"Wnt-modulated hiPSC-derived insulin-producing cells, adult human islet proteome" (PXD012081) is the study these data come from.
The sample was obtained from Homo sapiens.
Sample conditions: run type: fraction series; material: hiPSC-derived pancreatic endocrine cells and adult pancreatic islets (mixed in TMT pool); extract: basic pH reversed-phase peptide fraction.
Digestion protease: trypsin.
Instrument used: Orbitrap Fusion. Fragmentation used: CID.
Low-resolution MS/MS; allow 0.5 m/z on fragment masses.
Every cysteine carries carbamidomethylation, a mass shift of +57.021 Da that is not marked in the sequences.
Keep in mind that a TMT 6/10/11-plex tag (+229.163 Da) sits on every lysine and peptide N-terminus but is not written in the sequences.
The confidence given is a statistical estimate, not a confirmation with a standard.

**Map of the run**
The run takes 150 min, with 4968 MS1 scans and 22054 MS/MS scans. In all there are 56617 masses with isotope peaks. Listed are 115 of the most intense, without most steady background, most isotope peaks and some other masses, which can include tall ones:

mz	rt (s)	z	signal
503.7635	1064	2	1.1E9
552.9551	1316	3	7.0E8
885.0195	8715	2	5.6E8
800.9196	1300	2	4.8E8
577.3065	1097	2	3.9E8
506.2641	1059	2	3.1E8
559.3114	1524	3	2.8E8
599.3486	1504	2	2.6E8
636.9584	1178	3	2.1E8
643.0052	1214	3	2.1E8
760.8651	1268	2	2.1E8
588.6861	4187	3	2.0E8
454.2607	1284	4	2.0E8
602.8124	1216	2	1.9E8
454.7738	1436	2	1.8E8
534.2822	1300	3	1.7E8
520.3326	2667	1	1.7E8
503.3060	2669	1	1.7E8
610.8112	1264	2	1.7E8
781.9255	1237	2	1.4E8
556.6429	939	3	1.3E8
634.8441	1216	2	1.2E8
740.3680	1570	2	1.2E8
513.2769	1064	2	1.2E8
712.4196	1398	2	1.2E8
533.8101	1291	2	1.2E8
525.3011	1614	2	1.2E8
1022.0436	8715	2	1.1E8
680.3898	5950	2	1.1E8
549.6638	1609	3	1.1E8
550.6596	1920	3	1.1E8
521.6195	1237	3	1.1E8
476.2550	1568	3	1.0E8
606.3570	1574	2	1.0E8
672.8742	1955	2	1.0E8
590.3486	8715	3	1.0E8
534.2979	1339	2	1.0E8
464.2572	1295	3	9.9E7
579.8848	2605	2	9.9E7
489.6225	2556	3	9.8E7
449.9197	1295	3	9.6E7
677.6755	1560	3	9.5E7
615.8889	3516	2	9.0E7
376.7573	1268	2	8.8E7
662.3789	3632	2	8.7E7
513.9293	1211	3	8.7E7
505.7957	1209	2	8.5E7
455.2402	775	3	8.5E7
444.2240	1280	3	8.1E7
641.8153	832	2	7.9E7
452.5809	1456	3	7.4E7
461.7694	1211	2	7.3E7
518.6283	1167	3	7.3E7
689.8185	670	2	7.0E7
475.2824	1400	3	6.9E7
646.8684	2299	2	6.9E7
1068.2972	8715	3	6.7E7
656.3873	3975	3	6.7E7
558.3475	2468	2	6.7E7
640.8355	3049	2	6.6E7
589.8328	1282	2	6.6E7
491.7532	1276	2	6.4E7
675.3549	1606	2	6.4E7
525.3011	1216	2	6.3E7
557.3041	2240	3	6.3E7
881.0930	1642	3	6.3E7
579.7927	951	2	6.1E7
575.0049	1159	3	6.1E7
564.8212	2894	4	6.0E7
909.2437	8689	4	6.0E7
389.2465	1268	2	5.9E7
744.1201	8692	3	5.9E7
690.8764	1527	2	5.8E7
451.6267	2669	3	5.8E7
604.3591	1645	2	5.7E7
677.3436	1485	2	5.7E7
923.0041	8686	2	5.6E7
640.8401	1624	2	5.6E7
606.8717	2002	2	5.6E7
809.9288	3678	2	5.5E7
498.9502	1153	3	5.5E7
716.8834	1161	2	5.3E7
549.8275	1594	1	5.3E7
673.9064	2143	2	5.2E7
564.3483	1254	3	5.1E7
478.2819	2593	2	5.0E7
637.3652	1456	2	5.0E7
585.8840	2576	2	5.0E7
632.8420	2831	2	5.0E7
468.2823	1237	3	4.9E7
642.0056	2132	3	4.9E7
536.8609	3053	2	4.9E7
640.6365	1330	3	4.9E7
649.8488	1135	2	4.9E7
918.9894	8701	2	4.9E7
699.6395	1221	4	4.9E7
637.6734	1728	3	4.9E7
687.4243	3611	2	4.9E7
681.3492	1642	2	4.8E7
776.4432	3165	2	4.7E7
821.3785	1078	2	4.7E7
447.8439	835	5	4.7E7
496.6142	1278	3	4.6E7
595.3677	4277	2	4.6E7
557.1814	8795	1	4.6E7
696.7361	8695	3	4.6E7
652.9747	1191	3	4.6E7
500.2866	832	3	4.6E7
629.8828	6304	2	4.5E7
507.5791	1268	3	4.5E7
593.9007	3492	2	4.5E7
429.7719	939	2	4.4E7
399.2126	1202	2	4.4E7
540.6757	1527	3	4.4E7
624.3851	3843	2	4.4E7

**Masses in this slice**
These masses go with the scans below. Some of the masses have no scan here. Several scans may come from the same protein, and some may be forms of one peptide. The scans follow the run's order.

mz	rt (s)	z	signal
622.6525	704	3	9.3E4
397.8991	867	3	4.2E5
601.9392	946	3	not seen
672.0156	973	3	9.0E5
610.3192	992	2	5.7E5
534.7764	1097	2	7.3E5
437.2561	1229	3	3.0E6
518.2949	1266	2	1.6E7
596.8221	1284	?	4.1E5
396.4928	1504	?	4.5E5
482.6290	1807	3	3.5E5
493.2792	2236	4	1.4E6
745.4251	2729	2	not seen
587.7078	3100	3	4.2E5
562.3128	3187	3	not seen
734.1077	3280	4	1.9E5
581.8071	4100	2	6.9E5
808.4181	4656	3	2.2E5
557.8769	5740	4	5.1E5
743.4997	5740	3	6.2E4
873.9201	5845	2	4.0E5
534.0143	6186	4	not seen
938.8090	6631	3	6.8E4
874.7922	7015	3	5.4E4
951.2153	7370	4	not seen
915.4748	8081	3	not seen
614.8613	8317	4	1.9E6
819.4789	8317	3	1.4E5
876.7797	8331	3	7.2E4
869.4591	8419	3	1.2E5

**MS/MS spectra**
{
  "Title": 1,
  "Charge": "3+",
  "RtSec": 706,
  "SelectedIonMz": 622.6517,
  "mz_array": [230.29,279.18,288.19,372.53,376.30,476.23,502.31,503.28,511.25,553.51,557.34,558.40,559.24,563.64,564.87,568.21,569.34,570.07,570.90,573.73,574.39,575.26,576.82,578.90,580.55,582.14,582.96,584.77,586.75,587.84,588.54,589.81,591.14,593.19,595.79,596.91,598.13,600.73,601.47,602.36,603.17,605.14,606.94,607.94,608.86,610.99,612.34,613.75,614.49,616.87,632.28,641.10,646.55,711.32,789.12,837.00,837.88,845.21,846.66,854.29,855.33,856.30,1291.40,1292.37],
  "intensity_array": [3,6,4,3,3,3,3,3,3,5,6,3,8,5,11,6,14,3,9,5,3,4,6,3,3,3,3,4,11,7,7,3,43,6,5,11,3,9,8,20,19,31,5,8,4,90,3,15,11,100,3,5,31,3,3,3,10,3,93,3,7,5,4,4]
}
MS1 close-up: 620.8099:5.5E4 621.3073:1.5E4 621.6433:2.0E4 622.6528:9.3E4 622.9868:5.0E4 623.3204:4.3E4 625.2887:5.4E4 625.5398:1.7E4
Best match: EKEMEADERDR
Confidence: strong, 95%
Other candidates: none
Source protein: RNA-binding protein 25 (RBM25, P49756)
Peak annotations:
y4	575.26
y4 2+	288.19
y8 2+	511.25
b5 2+	553.51
b7 2+	646.55
b9 2+	789.12
b10 2+	846.66
b10 3+	564.87
y4-H2O	557.34
b10-NH3 2+ or b10-H2O 2+	837.88
prec-H2O 3+	616.87

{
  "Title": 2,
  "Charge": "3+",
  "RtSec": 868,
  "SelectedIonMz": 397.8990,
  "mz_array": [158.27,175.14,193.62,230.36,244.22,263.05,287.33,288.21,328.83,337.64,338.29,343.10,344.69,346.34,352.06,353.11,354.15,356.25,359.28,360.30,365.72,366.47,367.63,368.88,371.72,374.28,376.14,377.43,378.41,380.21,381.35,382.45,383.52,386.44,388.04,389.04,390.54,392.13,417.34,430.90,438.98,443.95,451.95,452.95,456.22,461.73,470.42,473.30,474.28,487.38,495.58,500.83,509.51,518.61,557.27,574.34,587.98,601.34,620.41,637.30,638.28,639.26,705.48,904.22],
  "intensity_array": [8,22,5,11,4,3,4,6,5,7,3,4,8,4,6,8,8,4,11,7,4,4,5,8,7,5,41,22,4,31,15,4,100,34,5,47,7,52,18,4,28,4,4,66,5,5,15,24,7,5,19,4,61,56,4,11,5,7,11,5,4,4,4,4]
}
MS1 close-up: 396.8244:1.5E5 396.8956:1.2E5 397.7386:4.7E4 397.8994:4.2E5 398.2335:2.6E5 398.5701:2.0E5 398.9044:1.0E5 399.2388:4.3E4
Best match: RTMTNALR
Confidence: very strong, 99%
Other candidates: none
Source protein: 26S proteasome non-ATPase regulatory subunit 3 (PSMD3, O43242)
Peak annotations:
y1	175.14
y2	288.21
y3	359.28
y4	473.30
y5	574.34
y6	705.48
b1	386.44
b1 2+	193.62
b2	487.38
b2 2+	244.22
b5 2+	417.34
b6 2+	452.95
b7 2+	509.51
b3-NH3	601.34
prec-H2O 3+	392.13
y4 isotope	474.28

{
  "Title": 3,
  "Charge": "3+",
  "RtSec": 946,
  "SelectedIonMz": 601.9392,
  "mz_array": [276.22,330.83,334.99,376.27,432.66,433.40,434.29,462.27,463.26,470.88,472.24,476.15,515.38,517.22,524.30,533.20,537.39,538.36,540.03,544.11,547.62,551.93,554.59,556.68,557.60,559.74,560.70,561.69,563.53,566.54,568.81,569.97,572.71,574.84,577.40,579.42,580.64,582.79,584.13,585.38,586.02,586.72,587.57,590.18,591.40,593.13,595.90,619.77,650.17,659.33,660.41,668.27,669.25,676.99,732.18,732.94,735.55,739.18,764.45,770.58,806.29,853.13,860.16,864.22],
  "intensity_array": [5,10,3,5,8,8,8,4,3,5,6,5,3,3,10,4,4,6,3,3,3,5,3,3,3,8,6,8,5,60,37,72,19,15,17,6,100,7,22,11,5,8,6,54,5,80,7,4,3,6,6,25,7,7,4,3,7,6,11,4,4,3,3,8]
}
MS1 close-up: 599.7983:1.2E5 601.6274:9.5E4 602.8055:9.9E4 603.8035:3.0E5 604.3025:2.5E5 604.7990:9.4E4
Best match: NFDEESNASM[+15.9949]STAR
Confidence: strong, 90%
Other candidates: none
Source protein: Chromodomain-helicase-DNA-binding protein 7 (CHD7, Q9P2D1)
Peak annotations:
y4	434.29
y6	668.27
b5	864.22
b8 2+	568.81
b7-H2O 2+	524.30
y6 isotope	669.25

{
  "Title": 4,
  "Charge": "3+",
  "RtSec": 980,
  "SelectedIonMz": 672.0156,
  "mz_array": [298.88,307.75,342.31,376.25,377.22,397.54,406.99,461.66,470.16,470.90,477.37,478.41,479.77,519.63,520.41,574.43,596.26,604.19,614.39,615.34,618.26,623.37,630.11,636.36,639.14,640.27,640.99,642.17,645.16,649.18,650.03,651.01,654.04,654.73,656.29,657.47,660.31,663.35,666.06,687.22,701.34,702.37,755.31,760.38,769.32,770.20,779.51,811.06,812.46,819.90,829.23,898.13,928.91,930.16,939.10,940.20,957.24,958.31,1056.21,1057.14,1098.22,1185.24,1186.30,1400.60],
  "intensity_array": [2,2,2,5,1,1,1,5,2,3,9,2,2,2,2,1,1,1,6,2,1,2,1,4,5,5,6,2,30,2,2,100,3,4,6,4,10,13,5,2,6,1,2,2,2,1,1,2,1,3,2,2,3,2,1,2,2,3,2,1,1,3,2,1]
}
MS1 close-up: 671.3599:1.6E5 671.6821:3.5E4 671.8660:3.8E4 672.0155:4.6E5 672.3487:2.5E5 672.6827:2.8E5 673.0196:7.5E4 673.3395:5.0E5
Best match: YM[+15.9949]QSTTVEQSHTK
Confidence: very strong, 99%
Other candidates: none
Source protein: Semaphorin-4D (SEMA4D, Q92854)
Peak annotations:
y1	376.25
y2	477.37
y3	614.39
y4	701.34
y6	958.31
b12 2+	819.90
b3-NH3	651.01
b11-H2O 2+	760.38
a3	640.27
prec-H2O 3+	666.06
y1 isotope	377.22
y2 isotope	478.41
y3 isotope	615.34
y4 isotope	702.37

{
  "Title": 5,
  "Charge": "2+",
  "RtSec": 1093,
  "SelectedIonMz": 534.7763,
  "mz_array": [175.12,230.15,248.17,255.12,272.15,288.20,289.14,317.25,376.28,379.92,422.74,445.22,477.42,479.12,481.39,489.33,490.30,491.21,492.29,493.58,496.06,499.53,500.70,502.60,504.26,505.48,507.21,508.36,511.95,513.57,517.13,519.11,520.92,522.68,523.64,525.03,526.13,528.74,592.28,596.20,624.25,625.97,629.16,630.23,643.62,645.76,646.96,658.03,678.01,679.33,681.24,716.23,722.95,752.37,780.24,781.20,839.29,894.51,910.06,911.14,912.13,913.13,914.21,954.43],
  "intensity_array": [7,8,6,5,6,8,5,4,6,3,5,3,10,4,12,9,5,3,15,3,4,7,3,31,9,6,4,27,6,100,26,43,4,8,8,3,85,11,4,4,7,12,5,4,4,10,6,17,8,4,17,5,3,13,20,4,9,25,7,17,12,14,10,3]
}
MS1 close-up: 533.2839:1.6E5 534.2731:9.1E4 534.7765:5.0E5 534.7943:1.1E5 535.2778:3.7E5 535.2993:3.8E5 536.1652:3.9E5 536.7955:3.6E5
Best match: SCFGVNR
Confidence: very strong, 98%
Other candidates: none
Source protein: V-type proton ATPase 116 kDa subunit a 2 (ATP6V0A2, Q9Y487)
Peak annotations:
y1	175.12
y4	445.22
y5	592.28
y6	752.37
b1	317.25
b2	477.42
b3	624.25
b4	681.24
b5	780.24
b6	894.51
y2-NH3	272.15
a3	596.20
prec-H2O 2+	526.13
b5 isotope	781.20

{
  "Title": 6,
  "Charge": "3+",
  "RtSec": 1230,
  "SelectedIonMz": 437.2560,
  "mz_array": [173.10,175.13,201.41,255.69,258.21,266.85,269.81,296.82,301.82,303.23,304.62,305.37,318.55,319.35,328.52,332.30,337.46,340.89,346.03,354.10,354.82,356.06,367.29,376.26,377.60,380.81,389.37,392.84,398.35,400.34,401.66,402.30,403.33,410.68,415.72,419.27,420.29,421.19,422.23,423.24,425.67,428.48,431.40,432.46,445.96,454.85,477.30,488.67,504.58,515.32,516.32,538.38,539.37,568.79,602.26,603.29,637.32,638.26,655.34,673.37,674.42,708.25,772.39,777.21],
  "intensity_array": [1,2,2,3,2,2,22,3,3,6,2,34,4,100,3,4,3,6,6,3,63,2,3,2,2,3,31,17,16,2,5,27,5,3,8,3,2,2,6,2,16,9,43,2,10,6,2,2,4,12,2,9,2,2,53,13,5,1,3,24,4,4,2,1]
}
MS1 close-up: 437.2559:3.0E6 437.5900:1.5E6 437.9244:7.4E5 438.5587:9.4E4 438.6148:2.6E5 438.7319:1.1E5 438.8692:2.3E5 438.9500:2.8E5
Best match: HGNVASLVQR
Confidence: very strong, 99%
Other candidates: none
Source protein: CD2-associated protein (CD2AP, Q9Y5K6)
Peak annotations:
y2	303.23
y3	402.30
y4	515.32
y5	602.26
y5 2+	301.82
y6	673.37
b1	367.29
b3	538.38
b3 2+	269.81
b4	637.32
b4 2+	319.35
b5	708.25
b5 2+	354.82
b6 2+	398.35
b7 2+	454.85
b6-H2O 2+	389.37
b7-H2O 2+	445.96
prec-H2O 3+	431.40
y3 isotope	403.33
y4 isotope	516.32
b3 isotope	539.37
y5 isotope	603.29
b4 isotope	638.26
y6 isotope	674.42

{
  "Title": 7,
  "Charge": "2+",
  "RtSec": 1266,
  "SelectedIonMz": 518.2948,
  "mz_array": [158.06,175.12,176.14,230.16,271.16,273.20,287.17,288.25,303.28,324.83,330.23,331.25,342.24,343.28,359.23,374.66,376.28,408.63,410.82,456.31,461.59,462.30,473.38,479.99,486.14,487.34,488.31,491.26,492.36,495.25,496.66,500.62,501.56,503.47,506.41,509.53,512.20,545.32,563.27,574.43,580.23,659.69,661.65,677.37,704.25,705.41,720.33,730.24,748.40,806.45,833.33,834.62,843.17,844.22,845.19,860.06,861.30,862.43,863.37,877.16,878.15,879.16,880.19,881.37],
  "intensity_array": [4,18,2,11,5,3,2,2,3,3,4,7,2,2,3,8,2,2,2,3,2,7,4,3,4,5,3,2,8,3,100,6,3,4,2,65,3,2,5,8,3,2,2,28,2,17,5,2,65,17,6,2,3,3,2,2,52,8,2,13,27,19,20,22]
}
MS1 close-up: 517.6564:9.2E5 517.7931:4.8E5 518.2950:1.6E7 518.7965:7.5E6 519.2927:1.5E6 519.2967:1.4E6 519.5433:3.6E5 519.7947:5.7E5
Compared with scan 2, the neutral mass is about 156.10 Da lighter. Shared peaks include that scan's y1, y3, y4, y5 and y6. Shifted by that mass: scan 2's b2 to 331.25 (b1 here).
Best match: TMTNALR
Confidence: very strong, 99%
Other candidates: none
Source protein: 26S proteasome non-ATPase regulatory subunit 3 (PSMD3, O43242)
Peak annotations:
y1	175.12
y3	359.23
y4	473.38
y5	574.43
y6	705.41
b1	331.25
b2	462.30
b3	563.27
b4	677.37
b5	748.40
b6	861.30
y1-NH3	158.06
y2-NH3	271.16
y4-NH3	456.31
a1	303.28
prec-H2O 2+	509.53
b6 isotope	862.43

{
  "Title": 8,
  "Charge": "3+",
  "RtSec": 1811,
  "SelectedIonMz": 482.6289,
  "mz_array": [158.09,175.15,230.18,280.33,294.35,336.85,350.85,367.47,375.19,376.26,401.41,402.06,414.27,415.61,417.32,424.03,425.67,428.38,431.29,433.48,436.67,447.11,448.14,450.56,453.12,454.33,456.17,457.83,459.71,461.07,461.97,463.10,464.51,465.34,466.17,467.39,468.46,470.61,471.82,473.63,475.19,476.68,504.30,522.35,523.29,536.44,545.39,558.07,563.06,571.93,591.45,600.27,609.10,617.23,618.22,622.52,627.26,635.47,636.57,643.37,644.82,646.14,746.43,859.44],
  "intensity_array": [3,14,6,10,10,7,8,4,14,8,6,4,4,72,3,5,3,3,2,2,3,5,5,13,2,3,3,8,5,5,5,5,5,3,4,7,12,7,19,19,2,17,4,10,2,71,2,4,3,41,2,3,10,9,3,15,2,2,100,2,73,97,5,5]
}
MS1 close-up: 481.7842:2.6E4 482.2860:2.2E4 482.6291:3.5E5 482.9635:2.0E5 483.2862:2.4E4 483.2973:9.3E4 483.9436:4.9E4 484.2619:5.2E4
Best match: KIEIEAER
Confidence: very strong, 99%
Other candidates: none
Source protein: Chromodomain-helicase-DNA-binding protein 7 (CHD7, Q9P2D1)
Peak annotations:
y1	175.15
y3	375.19
y4	504.30
y5	617.23
y6	746.43
y7	859.44
b1 2+	294.35
b3 2+	415.61
b4 2+	471.82
b5 2+	536.44
b6 2+	571.93
b7 2+	636.57
prec-H2O 3+	476.68
y5 isotope	618.22

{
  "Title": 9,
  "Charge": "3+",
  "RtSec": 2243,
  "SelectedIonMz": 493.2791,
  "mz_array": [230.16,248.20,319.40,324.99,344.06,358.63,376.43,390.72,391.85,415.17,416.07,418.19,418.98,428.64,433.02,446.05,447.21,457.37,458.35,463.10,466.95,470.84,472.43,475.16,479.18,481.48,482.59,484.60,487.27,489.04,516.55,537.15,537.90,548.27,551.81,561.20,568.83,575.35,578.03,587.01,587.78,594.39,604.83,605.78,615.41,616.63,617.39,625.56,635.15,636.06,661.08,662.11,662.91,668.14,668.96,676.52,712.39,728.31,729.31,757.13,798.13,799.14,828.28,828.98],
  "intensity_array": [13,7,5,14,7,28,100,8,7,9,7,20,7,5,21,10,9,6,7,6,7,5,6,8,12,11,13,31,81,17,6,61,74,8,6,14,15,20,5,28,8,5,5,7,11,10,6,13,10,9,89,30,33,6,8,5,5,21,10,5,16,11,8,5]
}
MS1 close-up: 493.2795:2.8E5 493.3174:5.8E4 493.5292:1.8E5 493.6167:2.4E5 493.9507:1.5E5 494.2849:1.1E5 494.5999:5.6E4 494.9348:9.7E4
Best match: unknown

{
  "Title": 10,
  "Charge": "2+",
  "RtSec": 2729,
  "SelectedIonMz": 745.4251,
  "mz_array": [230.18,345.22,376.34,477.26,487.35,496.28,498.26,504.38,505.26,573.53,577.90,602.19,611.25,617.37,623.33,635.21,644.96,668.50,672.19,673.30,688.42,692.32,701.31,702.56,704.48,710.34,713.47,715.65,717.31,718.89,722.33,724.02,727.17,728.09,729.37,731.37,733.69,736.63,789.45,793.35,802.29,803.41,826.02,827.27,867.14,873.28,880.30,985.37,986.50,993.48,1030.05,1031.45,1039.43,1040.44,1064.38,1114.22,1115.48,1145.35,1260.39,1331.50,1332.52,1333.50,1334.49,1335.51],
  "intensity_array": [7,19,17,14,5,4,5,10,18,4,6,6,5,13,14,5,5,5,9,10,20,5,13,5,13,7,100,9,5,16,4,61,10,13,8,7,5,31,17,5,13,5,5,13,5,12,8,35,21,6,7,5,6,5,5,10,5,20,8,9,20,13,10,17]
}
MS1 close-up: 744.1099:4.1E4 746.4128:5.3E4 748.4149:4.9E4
Best match: DCPVTALQK
Confidence: very strong, 99%
Other candidates: none
Source protein: Cyclic AMP-dependent transcription factor ATF-7 (ATF7, P17544)
Peak annotations:
y1	376.34
y2	504.38
y3	617.37
y4	688.42
y5	789.45
y7	985.37
y8 2+	573.53
b1	345.22
b2	505.26
b3	602.19
b4	701.31
b5	802.29
b6	873.28
a2	477.26
a4	673.30
prec-H2O 2+	736.63
b5 isotope	803.41

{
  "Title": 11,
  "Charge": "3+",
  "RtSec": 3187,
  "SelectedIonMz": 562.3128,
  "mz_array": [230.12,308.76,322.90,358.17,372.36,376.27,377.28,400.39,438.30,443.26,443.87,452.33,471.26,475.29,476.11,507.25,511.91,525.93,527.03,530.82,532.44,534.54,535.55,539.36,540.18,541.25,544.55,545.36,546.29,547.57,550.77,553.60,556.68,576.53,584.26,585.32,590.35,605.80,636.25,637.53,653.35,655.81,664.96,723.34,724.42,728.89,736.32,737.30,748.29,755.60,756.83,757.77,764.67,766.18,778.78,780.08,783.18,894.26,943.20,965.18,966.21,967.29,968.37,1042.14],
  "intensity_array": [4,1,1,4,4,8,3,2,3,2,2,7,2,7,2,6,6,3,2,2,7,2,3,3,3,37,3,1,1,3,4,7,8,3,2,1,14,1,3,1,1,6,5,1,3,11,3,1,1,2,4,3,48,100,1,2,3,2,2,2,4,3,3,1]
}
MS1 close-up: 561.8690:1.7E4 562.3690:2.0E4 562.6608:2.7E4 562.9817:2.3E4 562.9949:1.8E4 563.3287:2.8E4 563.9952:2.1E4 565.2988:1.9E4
Best match: RGM[+15.9949]FPDNFVK
Confidence: strong, 90%
Other candidates: none
Source protein: CD2-associated protein (CD2AP, Q9Y5K6)
Peak annotations:
y1	376.27
y4	736.32
b2	443.26
b3	590.35
b7 2+	532.44
y1 isotope	377.28

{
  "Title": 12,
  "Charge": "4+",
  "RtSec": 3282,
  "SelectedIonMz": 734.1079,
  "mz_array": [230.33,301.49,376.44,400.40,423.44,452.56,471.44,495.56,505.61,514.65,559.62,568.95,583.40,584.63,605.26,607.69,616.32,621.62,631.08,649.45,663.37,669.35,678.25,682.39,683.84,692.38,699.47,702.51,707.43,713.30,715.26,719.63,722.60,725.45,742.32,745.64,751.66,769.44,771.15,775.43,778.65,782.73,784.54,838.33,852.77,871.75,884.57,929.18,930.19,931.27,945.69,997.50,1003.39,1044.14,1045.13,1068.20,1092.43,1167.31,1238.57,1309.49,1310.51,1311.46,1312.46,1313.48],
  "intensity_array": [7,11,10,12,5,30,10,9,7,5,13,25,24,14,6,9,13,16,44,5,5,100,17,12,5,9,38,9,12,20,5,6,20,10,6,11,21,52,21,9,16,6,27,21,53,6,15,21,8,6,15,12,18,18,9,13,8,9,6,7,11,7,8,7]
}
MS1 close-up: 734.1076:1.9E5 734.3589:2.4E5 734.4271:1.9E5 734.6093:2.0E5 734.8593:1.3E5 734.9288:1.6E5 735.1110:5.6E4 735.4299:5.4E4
Best match: RQPKPSSDEGYWDCSVCTFR
Confidence: very strong, 99%
Other candidates: none
Source protein: YY1-associated factor 2 (YAF2, Q8IY57)
Peak annotations:
y5	682.39
y6	769.44
y7	929.18
y8	1044.14
b9 2+	742.32
b10 2+	771.15
b11 2+	852.77
b11 3+	568.95
b12 2+	945.69
b12 3+	631.08
b13 2+	1003.39
b13 3+	669.35
b14 3+	722.60
b15 3+	751.66
b16 3+	784.54
y4 or a3	583.40
y7 isotope	930.19
y8 isotope	1045.13

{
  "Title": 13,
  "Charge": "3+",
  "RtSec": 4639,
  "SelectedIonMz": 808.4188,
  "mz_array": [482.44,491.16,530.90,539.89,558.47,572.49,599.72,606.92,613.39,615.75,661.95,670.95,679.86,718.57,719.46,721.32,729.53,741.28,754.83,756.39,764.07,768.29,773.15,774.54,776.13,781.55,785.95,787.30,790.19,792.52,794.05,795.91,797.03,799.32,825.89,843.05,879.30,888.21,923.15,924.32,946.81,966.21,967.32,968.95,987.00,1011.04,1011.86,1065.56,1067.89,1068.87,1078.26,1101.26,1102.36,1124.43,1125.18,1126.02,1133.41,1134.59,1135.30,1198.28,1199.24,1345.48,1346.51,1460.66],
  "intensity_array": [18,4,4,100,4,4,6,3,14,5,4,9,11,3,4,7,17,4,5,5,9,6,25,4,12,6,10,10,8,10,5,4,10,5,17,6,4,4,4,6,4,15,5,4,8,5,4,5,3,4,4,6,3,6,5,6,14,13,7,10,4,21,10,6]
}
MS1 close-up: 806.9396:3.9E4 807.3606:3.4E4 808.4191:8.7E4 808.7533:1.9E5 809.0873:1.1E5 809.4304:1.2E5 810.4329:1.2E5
Best match: GFGKDDFPGGVDNQELNR
Confidence: very strong, 99%
Other candidates: none
Source protein: Chromodomain-helicase-DNA-binding protein 7 (CHD7, Q9P2D1)
Peak annotations:
y6	773.15
y7	888.21
y10	1101.26
y11	1198.28
y11 2+	599.72
y12	1345.48
y13	1460.66
y17 2+	1068.87
b3	491.16
b5 2+	482.44
b6	1078.26
b6 2+	539.89
b7 2+	613.39
b10 2+	718.57
b11 2+	768.29
b12 2+	825.89
b14 2+	946.81
b16 2+	1067.89
y10 isotope	1102.36
y11 isotope	1199.24
y12 isotope	1346.51

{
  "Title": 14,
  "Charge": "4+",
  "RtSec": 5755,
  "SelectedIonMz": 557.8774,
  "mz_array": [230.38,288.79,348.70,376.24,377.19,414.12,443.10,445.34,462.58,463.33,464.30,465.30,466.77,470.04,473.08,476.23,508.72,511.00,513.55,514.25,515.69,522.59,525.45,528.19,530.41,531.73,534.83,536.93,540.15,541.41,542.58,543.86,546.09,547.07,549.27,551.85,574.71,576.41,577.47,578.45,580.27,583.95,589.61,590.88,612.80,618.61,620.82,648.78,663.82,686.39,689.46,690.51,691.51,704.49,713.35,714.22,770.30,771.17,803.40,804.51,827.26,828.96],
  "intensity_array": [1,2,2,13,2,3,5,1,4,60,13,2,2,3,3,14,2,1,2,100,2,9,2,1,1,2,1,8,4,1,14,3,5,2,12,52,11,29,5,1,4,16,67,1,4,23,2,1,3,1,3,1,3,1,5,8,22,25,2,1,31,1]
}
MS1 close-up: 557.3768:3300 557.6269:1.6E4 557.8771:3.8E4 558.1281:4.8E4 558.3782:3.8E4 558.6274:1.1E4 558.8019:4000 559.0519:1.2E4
Best match: KKVPVSVNLLSK
Confidence: very strong, 99%
Other candidates: none
Source protein: Ribosomal L1 domain-containing protein 1 (RSL1D1, O76021)
Peak annotations:
y1	376.24
y2	463.33
y3	576.41
y4	689.46
y5	803.40
b2 2+	473.08
b3 2+	522.59
b7 3+	476.23
b8 2+	770.30
b8 3+	514.25
b9 2+	827.26
b9 3+	551.85
b10 3+	589.61
b11 3+	618.61
y1 isotope	377.19
y2 isotope	464.30
y3 isotope	577.47
y4 isotope	690.51
y5 isotope	804.51

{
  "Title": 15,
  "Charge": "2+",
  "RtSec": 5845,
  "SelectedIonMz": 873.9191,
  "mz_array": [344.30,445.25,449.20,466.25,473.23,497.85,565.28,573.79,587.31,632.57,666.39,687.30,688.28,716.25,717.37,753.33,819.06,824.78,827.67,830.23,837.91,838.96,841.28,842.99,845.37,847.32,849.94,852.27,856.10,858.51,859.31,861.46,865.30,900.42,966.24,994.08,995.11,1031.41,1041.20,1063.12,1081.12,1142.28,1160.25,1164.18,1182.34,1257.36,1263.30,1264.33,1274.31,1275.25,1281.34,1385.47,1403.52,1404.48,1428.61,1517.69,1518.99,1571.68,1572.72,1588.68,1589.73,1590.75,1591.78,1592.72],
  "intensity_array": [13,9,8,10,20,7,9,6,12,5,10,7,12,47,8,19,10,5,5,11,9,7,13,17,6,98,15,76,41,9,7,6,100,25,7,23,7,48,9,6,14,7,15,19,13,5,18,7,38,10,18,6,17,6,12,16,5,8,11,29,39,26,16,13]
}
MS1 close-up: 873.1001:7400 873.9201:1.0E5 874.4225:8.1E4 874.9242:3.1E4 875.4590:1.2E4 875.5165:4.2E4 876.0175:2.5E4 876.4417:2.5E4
Best match: NENEMFSTVFSGR
Confidence: very strong, 99%
Other candidates: none
Source protein: V-type proton ATPase 116 kDa subunit a 1 (ATP6V0A1, Q93050)
Peak annotations:
y4	466.25
y5	565.28
y6	666.39
y7	753.33
y8	900.42
y9	1031.41
y10	1160.25
y11	1274.31
y12	1403.52
b1	344.30
b2	473.23
b3	587.31
b4	716.25
b5	847.32
b8	1182.34
b9	1281.34
b10	1428.61
b12	1572.72
y4-NH3	449.20
y10-H2O	1142.28
y11-NH3	1257.36
y12-H2O	1385.47
b5-NH3	830.23
a2	445.25
a4	688.28
a6	966.24
prec-H2O 2+	865.30
b4 isotope	717.37
y11 isotope	1275.25
y12 isotope	1404.48

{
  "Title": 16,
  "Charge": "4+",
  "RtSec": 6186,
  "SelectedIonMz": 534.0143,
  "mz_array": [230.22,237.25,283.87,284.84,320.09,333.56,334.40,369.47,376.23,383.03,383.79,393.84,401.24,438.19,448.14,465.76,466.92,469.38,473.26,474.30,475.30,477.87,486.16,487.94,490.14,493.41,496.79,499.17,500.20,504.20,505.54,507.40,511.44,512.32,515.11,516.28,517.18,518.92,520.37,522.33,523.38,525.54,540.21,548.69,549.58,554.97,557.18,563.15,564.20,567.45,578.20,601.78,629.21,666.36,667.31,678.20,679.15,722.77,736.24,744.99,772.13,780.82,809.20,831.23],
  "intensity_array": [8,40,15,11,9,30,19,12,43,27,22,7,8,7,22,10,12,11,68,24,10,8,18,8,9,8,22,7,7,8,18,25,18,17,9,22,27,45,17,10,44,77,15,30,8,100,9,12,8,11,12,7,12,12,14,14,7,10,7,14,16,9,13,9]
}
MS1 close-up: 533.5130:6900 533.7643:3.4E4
Best match: unidentified

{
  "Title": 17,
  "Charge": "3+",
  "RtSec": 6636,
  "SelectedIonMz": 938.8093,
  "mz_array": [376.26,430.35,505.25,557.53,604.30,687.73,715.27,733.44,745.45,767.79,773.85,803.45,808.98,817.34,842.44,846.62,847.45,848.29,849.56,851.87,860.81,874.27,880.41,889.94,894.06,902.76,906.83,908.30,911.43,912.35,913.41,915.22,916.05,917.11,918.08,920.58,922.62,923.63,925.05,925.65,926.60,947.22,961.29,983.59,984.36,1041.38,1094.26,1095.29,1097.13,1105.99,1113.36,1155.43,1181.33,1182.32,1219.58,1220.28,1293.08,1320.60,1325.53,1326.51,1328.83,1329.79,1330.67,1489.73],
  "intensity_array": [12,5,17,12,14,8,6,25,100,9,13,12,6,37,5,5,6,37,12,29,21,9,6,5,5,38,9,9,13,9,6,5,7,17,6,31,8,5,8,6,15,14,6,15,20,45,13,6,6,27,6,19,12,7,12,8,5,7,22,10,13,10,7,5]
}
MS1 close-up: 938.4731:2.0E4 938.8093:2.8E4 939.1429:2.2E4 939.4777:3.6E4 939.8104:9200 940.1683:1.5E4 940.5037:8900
Best match: KYSFECTDGSSFVDEVEK
Confidence: very strong, 99%
Other candidates: none
Source protein: Slit homolog 2 protein (SLIT2, O94813)
Peak annotations:
y1	376.26
y2	505.25
y3	604.30
y5	848.29
y6	947.22
y7	1094.26
y8	1181.33
y10	1325.53
y14 2+	916.05
b4	984.36
b5	1113.36
b5 2+	557.53
b7 2+	687.73
b8	1489.73
b8 2+	745.45
b9 2+	773.85
b10 2+	817.34
b11 2+	860.81
b14 2+	1041.38
b15 2+	1105.99
b16 2+	1155.43
b17 2+	1220.28
y4-H2O	715.27
y13-H2O 2+	842.44
y14-H2O 2+	906.83
y4 or b2-NH3	733.44
b11-H2O 2+ or y13 2+	851.87
y7 isotope	1095.29
y8 isotope	1182.32
y10 isotope	1326.51

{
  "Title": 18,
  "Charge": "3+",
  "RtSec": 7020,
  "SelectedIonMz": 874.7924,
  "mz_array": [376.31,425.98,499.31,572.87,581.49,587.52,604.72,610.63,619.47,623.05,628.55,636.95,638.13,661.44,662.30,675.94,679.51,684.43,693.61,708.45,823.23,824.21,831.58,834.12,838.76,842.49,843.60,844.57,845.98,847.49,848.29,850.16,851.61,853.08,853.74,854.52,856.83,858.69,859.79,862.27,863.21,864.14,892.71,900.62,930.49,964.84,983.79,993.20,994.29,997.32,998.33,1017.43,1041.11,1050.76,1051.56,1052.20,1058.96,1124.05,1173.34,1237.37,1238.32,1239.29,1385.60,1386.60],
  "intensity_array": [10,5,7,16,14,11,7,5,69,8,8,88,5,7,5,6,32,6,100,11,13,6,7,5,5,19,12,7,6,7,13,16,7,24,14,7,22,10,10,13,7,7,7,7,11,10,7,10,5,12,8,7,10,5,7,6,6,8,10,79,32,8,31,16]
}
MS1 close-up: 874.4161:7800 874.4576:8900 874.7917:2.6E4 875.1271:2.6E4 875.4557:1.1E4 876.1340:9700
Best match: LNHNAAFM[+15.9949]QIPM[+15.9949]GLEGNFK
Confidence: very strong, 99%
Other candidates: none
Source protein: Elongation factor G, mitochondrial (GFM1, Q96RP9)
Peak annotations:
y1	376.31
y5	823.23
y9	1237.37
y9 2+	619.47
y10 2+	675.94
b6	850.16
b7	997.32
b7 2+	499.31
b8 2+	572.87
b10	1385.60
b10 2+	693.61
b15 2+	964.84
b18 2+	1124.05
b9 2+ or y3	636.95
y7 or b16 2+	993.20
y5 isotope	824.21
b7 isotope	998.33
y9 isotope	1238.32
b10 isotope	1386.60

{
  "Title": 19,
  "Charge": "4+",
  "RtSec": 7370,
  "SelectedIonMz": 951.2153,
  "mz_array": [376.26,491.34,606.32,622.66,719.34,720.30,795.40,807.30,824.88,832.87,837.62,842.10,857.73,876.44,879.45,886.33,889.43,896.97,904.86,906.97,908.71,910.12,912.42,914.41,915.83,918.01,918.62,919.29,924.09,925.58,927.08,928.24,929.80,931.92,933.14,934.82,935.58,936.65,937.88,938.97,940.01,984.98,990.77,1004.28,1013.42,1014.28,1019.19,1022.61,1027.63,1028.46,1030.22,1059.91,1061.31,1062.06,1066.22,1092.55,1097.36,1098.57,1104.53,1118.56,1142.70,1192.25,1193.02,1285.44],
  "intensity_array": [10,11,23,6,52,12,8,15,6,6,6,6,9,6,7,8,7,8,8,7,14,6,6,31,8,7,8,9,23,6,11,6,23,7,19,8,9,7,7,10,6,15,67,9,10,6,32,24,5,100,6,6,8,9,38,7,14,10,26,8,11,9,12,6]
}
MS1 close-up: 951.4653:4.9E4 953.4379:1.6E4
Best match: IN[+0.9840]HLEYEDQYKDDNFGEGNDGGILDDK
Confidence: moderate, 70%
Other candidates: INHLEYEDQYKDDNFGEGN[+0.9840]DGGILDDK, very weak, 10%
Source protein: Double-strand-break repair protein rad21 homolog (RAD21, O60216), if the peptide is right
Peak annotations (best match):
y1	376.26
y2	491.34
y3	606.32
y4	719.34
y21 3+	934.82
b5	837.62
b13 2+	1062.06
b15 2+	1193.02
b17 3+	857.73
b19 3+	914.41
b22 3+	990.77
b23 3+	1028.46
b24 3+	1066.22
y4 isotope	720.30

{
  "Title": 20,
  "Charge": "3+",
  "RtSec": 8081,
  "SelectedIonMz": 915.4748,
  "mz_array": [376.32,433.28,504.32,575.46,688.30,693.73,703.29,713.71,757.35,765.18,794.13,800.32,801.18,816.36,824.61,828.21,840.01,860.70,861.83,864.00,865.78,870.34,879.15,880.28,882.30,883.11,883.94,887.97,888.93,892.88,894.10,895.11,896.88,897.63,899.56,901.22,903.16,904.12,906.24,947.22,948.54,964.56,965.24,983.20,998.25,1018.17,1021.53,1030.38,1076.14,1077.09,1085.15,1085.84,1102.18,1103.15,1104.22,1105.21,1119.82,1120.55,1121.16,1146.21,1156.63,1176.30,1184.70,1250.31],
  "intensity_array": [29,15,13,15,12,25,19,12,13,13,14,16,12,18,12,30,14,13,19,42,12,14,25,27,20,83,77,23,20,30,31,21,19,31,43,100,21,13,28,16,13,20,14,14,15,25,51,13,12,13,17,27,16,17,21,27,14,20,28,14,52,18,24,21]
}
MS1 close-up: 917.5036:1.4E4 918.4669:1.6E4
Best match: ETHNAESPDFQLQAMIQAAGK
Confidence: very strong, 99%
Other candidates: none
Source protein: Chromodomain-helicase-DNA-binding protein 7 (CHD7, Q9P2D1)
Peak annotations:
y1	376.32
y2	433.28
y3	504.32
y4	575.46
y5	703.29
b13 2+	864.00
b14 2+	899.56
b15 2+	965.24
b16 2+	1021.53
b17 2+	1085.84
b18 2+	1121.16
b19 2+	1156.63
y6 or y13-H2O 2+	816.36

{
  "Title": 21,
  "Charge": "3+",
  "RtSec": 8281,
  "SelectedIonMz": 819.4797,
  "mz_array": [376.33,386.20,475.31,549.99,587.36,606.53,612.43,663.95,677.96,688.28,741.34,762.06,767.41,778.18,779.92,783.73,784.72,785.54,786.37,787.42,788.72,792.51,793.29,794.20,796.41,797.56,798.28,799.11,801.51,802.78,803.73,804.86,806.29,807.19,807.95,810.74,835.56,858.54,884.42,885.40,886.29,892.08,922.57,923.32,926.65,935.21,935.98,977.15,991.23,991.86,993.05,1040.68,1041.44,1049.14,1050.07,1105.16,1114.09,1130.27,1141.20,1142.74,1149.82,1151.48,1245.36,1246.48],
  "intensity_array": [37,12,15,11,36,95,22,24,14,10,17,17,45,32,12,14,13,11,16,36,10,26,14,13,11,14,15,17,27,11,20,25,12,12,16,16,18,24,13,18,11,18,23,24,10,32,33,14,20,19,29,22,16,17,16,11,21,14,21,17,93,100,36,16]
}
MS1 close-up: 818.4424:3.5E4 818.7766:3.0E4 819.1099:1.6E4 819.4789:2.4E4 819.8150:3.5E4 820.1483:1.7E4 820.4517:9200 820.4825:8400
Best match: ELDTVTLEDIKEHVK
Confidence: very strong, 99%
Other candidates: none
Source protein: 26S proteasome non-ATPase regulatory subunit 3 (PSMD3, O43242)
Peak annotations:
y1	376.33
y2	475.31
y3	612.43
y4	741.34
y5 2+	549.99
y6 2+	606.53
y7 2+	663.95
y10 2+	835.56
y11 2+	885.40
y12 2+	935.98
y13 2+	993.05
b3	587.36
b5	787.42
b11 2+	858.54
b12 2+	923.32
b13 2+	991.86

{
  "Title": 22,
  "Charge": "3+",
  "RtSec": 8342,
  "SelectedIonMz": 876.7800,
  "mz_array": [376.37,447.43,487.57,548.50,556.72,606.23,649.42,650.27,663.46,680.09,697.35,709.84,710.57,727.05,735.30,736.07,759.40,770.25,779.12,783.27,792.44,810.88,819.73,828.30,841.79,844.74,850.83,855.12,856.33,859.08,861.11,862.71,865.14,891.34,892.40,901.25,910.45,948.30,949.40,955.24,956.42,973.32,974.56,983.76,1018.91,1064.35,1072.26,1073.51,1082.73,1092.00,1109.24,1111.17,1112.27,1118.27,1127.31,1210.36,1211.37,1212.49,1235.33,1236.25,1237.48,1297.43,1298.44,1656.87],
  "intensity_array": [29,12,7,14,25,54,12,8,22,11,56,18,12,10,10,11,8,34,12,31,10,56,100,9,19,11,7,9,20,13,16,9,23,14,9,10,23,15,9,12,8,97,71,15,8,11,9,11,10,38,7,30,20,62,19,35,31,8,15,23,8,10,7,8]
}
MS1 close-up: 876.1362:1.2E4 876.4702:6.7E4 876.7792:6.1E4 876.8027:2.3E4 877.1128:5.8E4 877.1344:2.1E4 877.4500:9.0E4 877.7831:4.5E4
Best match: IVDNGYGYVSN[+0.9840]GSVYFDTAK
Confidence: weak, 55%
Other candidates: IVDN[+0.9840]GYGYVSNGSVYFDTAK, very weak, 35%
Source protein: Cysteine--tRNA ligase, cytoplasmic (CARS1, P49589)
Peak annotations (best match):
y1	376.37
y2	447.43
y3	548.50
y4	663.46
y6	973.32
y6 2+	487.57
y11 2+	709.84
y12 2+	759.40
b6	891.34
b7	948.30
b9	1210.36
b10	1297.43
b10 2+	649.42
b12 2+	735.30
b13 2+	779.12
b14 2+	828.30
b16 2+	983.76
b18 2+	1092.00
b19 2+	1127.31
y5-H2O	792.44
b14-H2O 2+	819.73
b18-H2O 2+	1082.73
b19-H2O 2+	1118.27
b6 isotope	892.40
b7 isotope	949.40
b9 isotope	1211.37
b10 isotope	1298.44

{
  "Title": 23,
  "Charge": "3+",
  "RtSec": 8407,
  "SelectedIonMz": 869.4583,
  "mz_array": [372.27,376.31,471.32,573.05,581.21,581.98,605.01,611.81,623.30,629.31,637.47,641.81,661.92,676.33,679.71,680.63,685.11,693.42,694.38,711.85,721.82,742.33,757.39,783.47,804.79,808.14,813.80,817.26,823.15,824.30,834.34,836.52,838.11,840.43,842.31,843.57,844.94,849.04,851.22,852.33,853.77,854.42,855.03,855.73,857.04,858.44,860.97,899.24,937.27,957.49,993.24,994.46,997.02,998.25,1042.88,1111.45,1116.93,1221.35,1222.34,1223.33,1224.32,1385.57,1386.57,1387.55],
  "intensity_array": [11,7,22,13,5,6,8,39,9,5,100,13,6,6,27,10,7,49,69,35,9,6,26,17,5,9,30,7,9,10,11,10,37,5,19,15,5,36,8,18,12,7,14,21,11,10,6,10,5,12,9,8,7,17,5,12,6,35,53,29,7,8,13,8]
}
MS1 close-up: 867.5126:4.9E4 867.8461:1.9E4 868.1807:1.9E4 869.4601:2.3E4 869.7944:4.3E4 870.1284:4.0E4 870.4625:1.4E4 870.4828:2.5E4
Compared with scan 18, the neutral mass is about 16.00 Da lighter. Recurring here: that scan's b8 2+, b10, b10 2+ and y1. Moved by the same mass, divided by the ion's charge: scan 18's y9 to 1221.35, y9 2+ to 611.81.
Best match: LNHNAAFM[+15.9949]QIPMGLEGNFK
Confidence: very strong, 98%
Other candidates: none
Source protein: Elongation factor G, mitochondrial (GFM1, Q96RP9)
Peak annotations:
y1	376.31
y3	637.47
y4	694.38
y9	1221.35
y9 2+	611.81
b8 2+	573.05
b10	1385.57
b10 2+	693.42
b17 2+	1042.88
y4-H2O	676.33

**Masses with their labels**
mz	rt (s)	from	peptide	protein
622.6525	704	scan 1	EKEMEADERDR	RBM25
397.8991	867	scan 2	RTMTNALR	PSMD3
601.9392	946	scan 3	NFDEESNASM[+15.9949]STAR	CHD7
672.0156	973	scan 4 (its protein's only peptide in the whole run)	YM[+15.9949]QSTTVEQSHTK	SEMA4D (rests on one peptide)
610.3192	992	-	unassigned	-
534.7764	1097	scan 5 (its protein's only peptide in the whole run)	SCFGVNR	ATP6V0A2 (rests on one peptide)
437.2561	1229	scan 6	HGNVASLVQR	CD2AP
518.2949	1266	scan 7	TMTNALR	PSMD3
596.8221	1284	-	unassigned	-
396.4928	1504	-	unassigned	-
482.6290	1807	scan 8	KIEIEAER	CHD7
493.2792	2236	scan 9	unassigned	-
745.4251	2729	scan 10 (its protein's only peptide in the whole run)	DCPVTALQK	ATF7 (rests on one peptide)
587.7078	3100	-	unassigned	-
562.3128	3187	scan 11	RGM[+15.9949]FPDNFVK	CD2AP
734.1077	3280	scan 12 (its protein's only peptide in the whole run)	RQPKPSSDEGYWDCSVCTFR	YAF2 (rests on one peptide)
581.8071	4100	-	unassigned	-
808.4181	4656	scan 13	GFGKDDFPGGVDNQELNR	CHD7
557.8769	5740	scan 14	KKVPVSVNLLSK	RSL1D1
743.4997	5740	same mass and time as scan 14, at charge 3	KKVPVSVNLLSK	RSL1D1
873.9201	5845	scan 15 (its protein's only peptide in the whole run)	NENEMFSTVFSGR	ATP6V0A1 (rests on one peptide)
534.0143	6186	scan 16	unassigned	-
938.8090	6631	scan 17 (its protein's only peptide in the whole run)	KYSFECTDGSSFVDEVEK	SLIT2 (rests on one peptide)
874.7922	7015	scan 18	LNHNAAFM[+15.9949]QIPM[+15.9949]GLEGNFK	GFM1
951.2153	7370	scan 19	IN[+0.9840]HLEYEDQYKDDNFGEGNDGGILDDK (uncertain)	RAD21, if the peptide is right
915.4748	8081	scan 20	ETHNAESPDFQLQAMIQAAGK	CHD7
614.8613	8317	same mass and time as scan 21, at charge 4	ELDTVTLEDIKEHVK	PSMD3
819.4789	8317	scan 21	ELDTVTLEDIKEHVK	PSMD3
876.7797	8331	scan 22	IVDNGYGYVSN[+0.9840]GSVYFDTAK (site uncertain)	CARS1
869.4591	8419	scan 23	LNHNAAFM[+15.9949]QIPMGLEGNFK	GFM1

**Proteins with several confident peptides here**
- Scans 2, 7 and 21: 3 peptides of 26S proteasome non-ATPase regulatory subunit 3 (PSMD3, O43242). These scans cover residues 66-80 and 307-314 of its 534 residues.
- Scans 3, 8, 13 and 20: 4 peptides of Chromodomain-helicase-DNA-binding protein 7 (CHD7, Q9P2D1). These scans cover residues 614-631, 1271-1291, 2267-2280 and 2406-2413 of its 2997 residues.
- Scans 6 and 11: 2 peptides of CD2-associated protein (CD2AP, Q9Y5K6). These scans cover residues 46-55 and 75-84 of its 639 residues.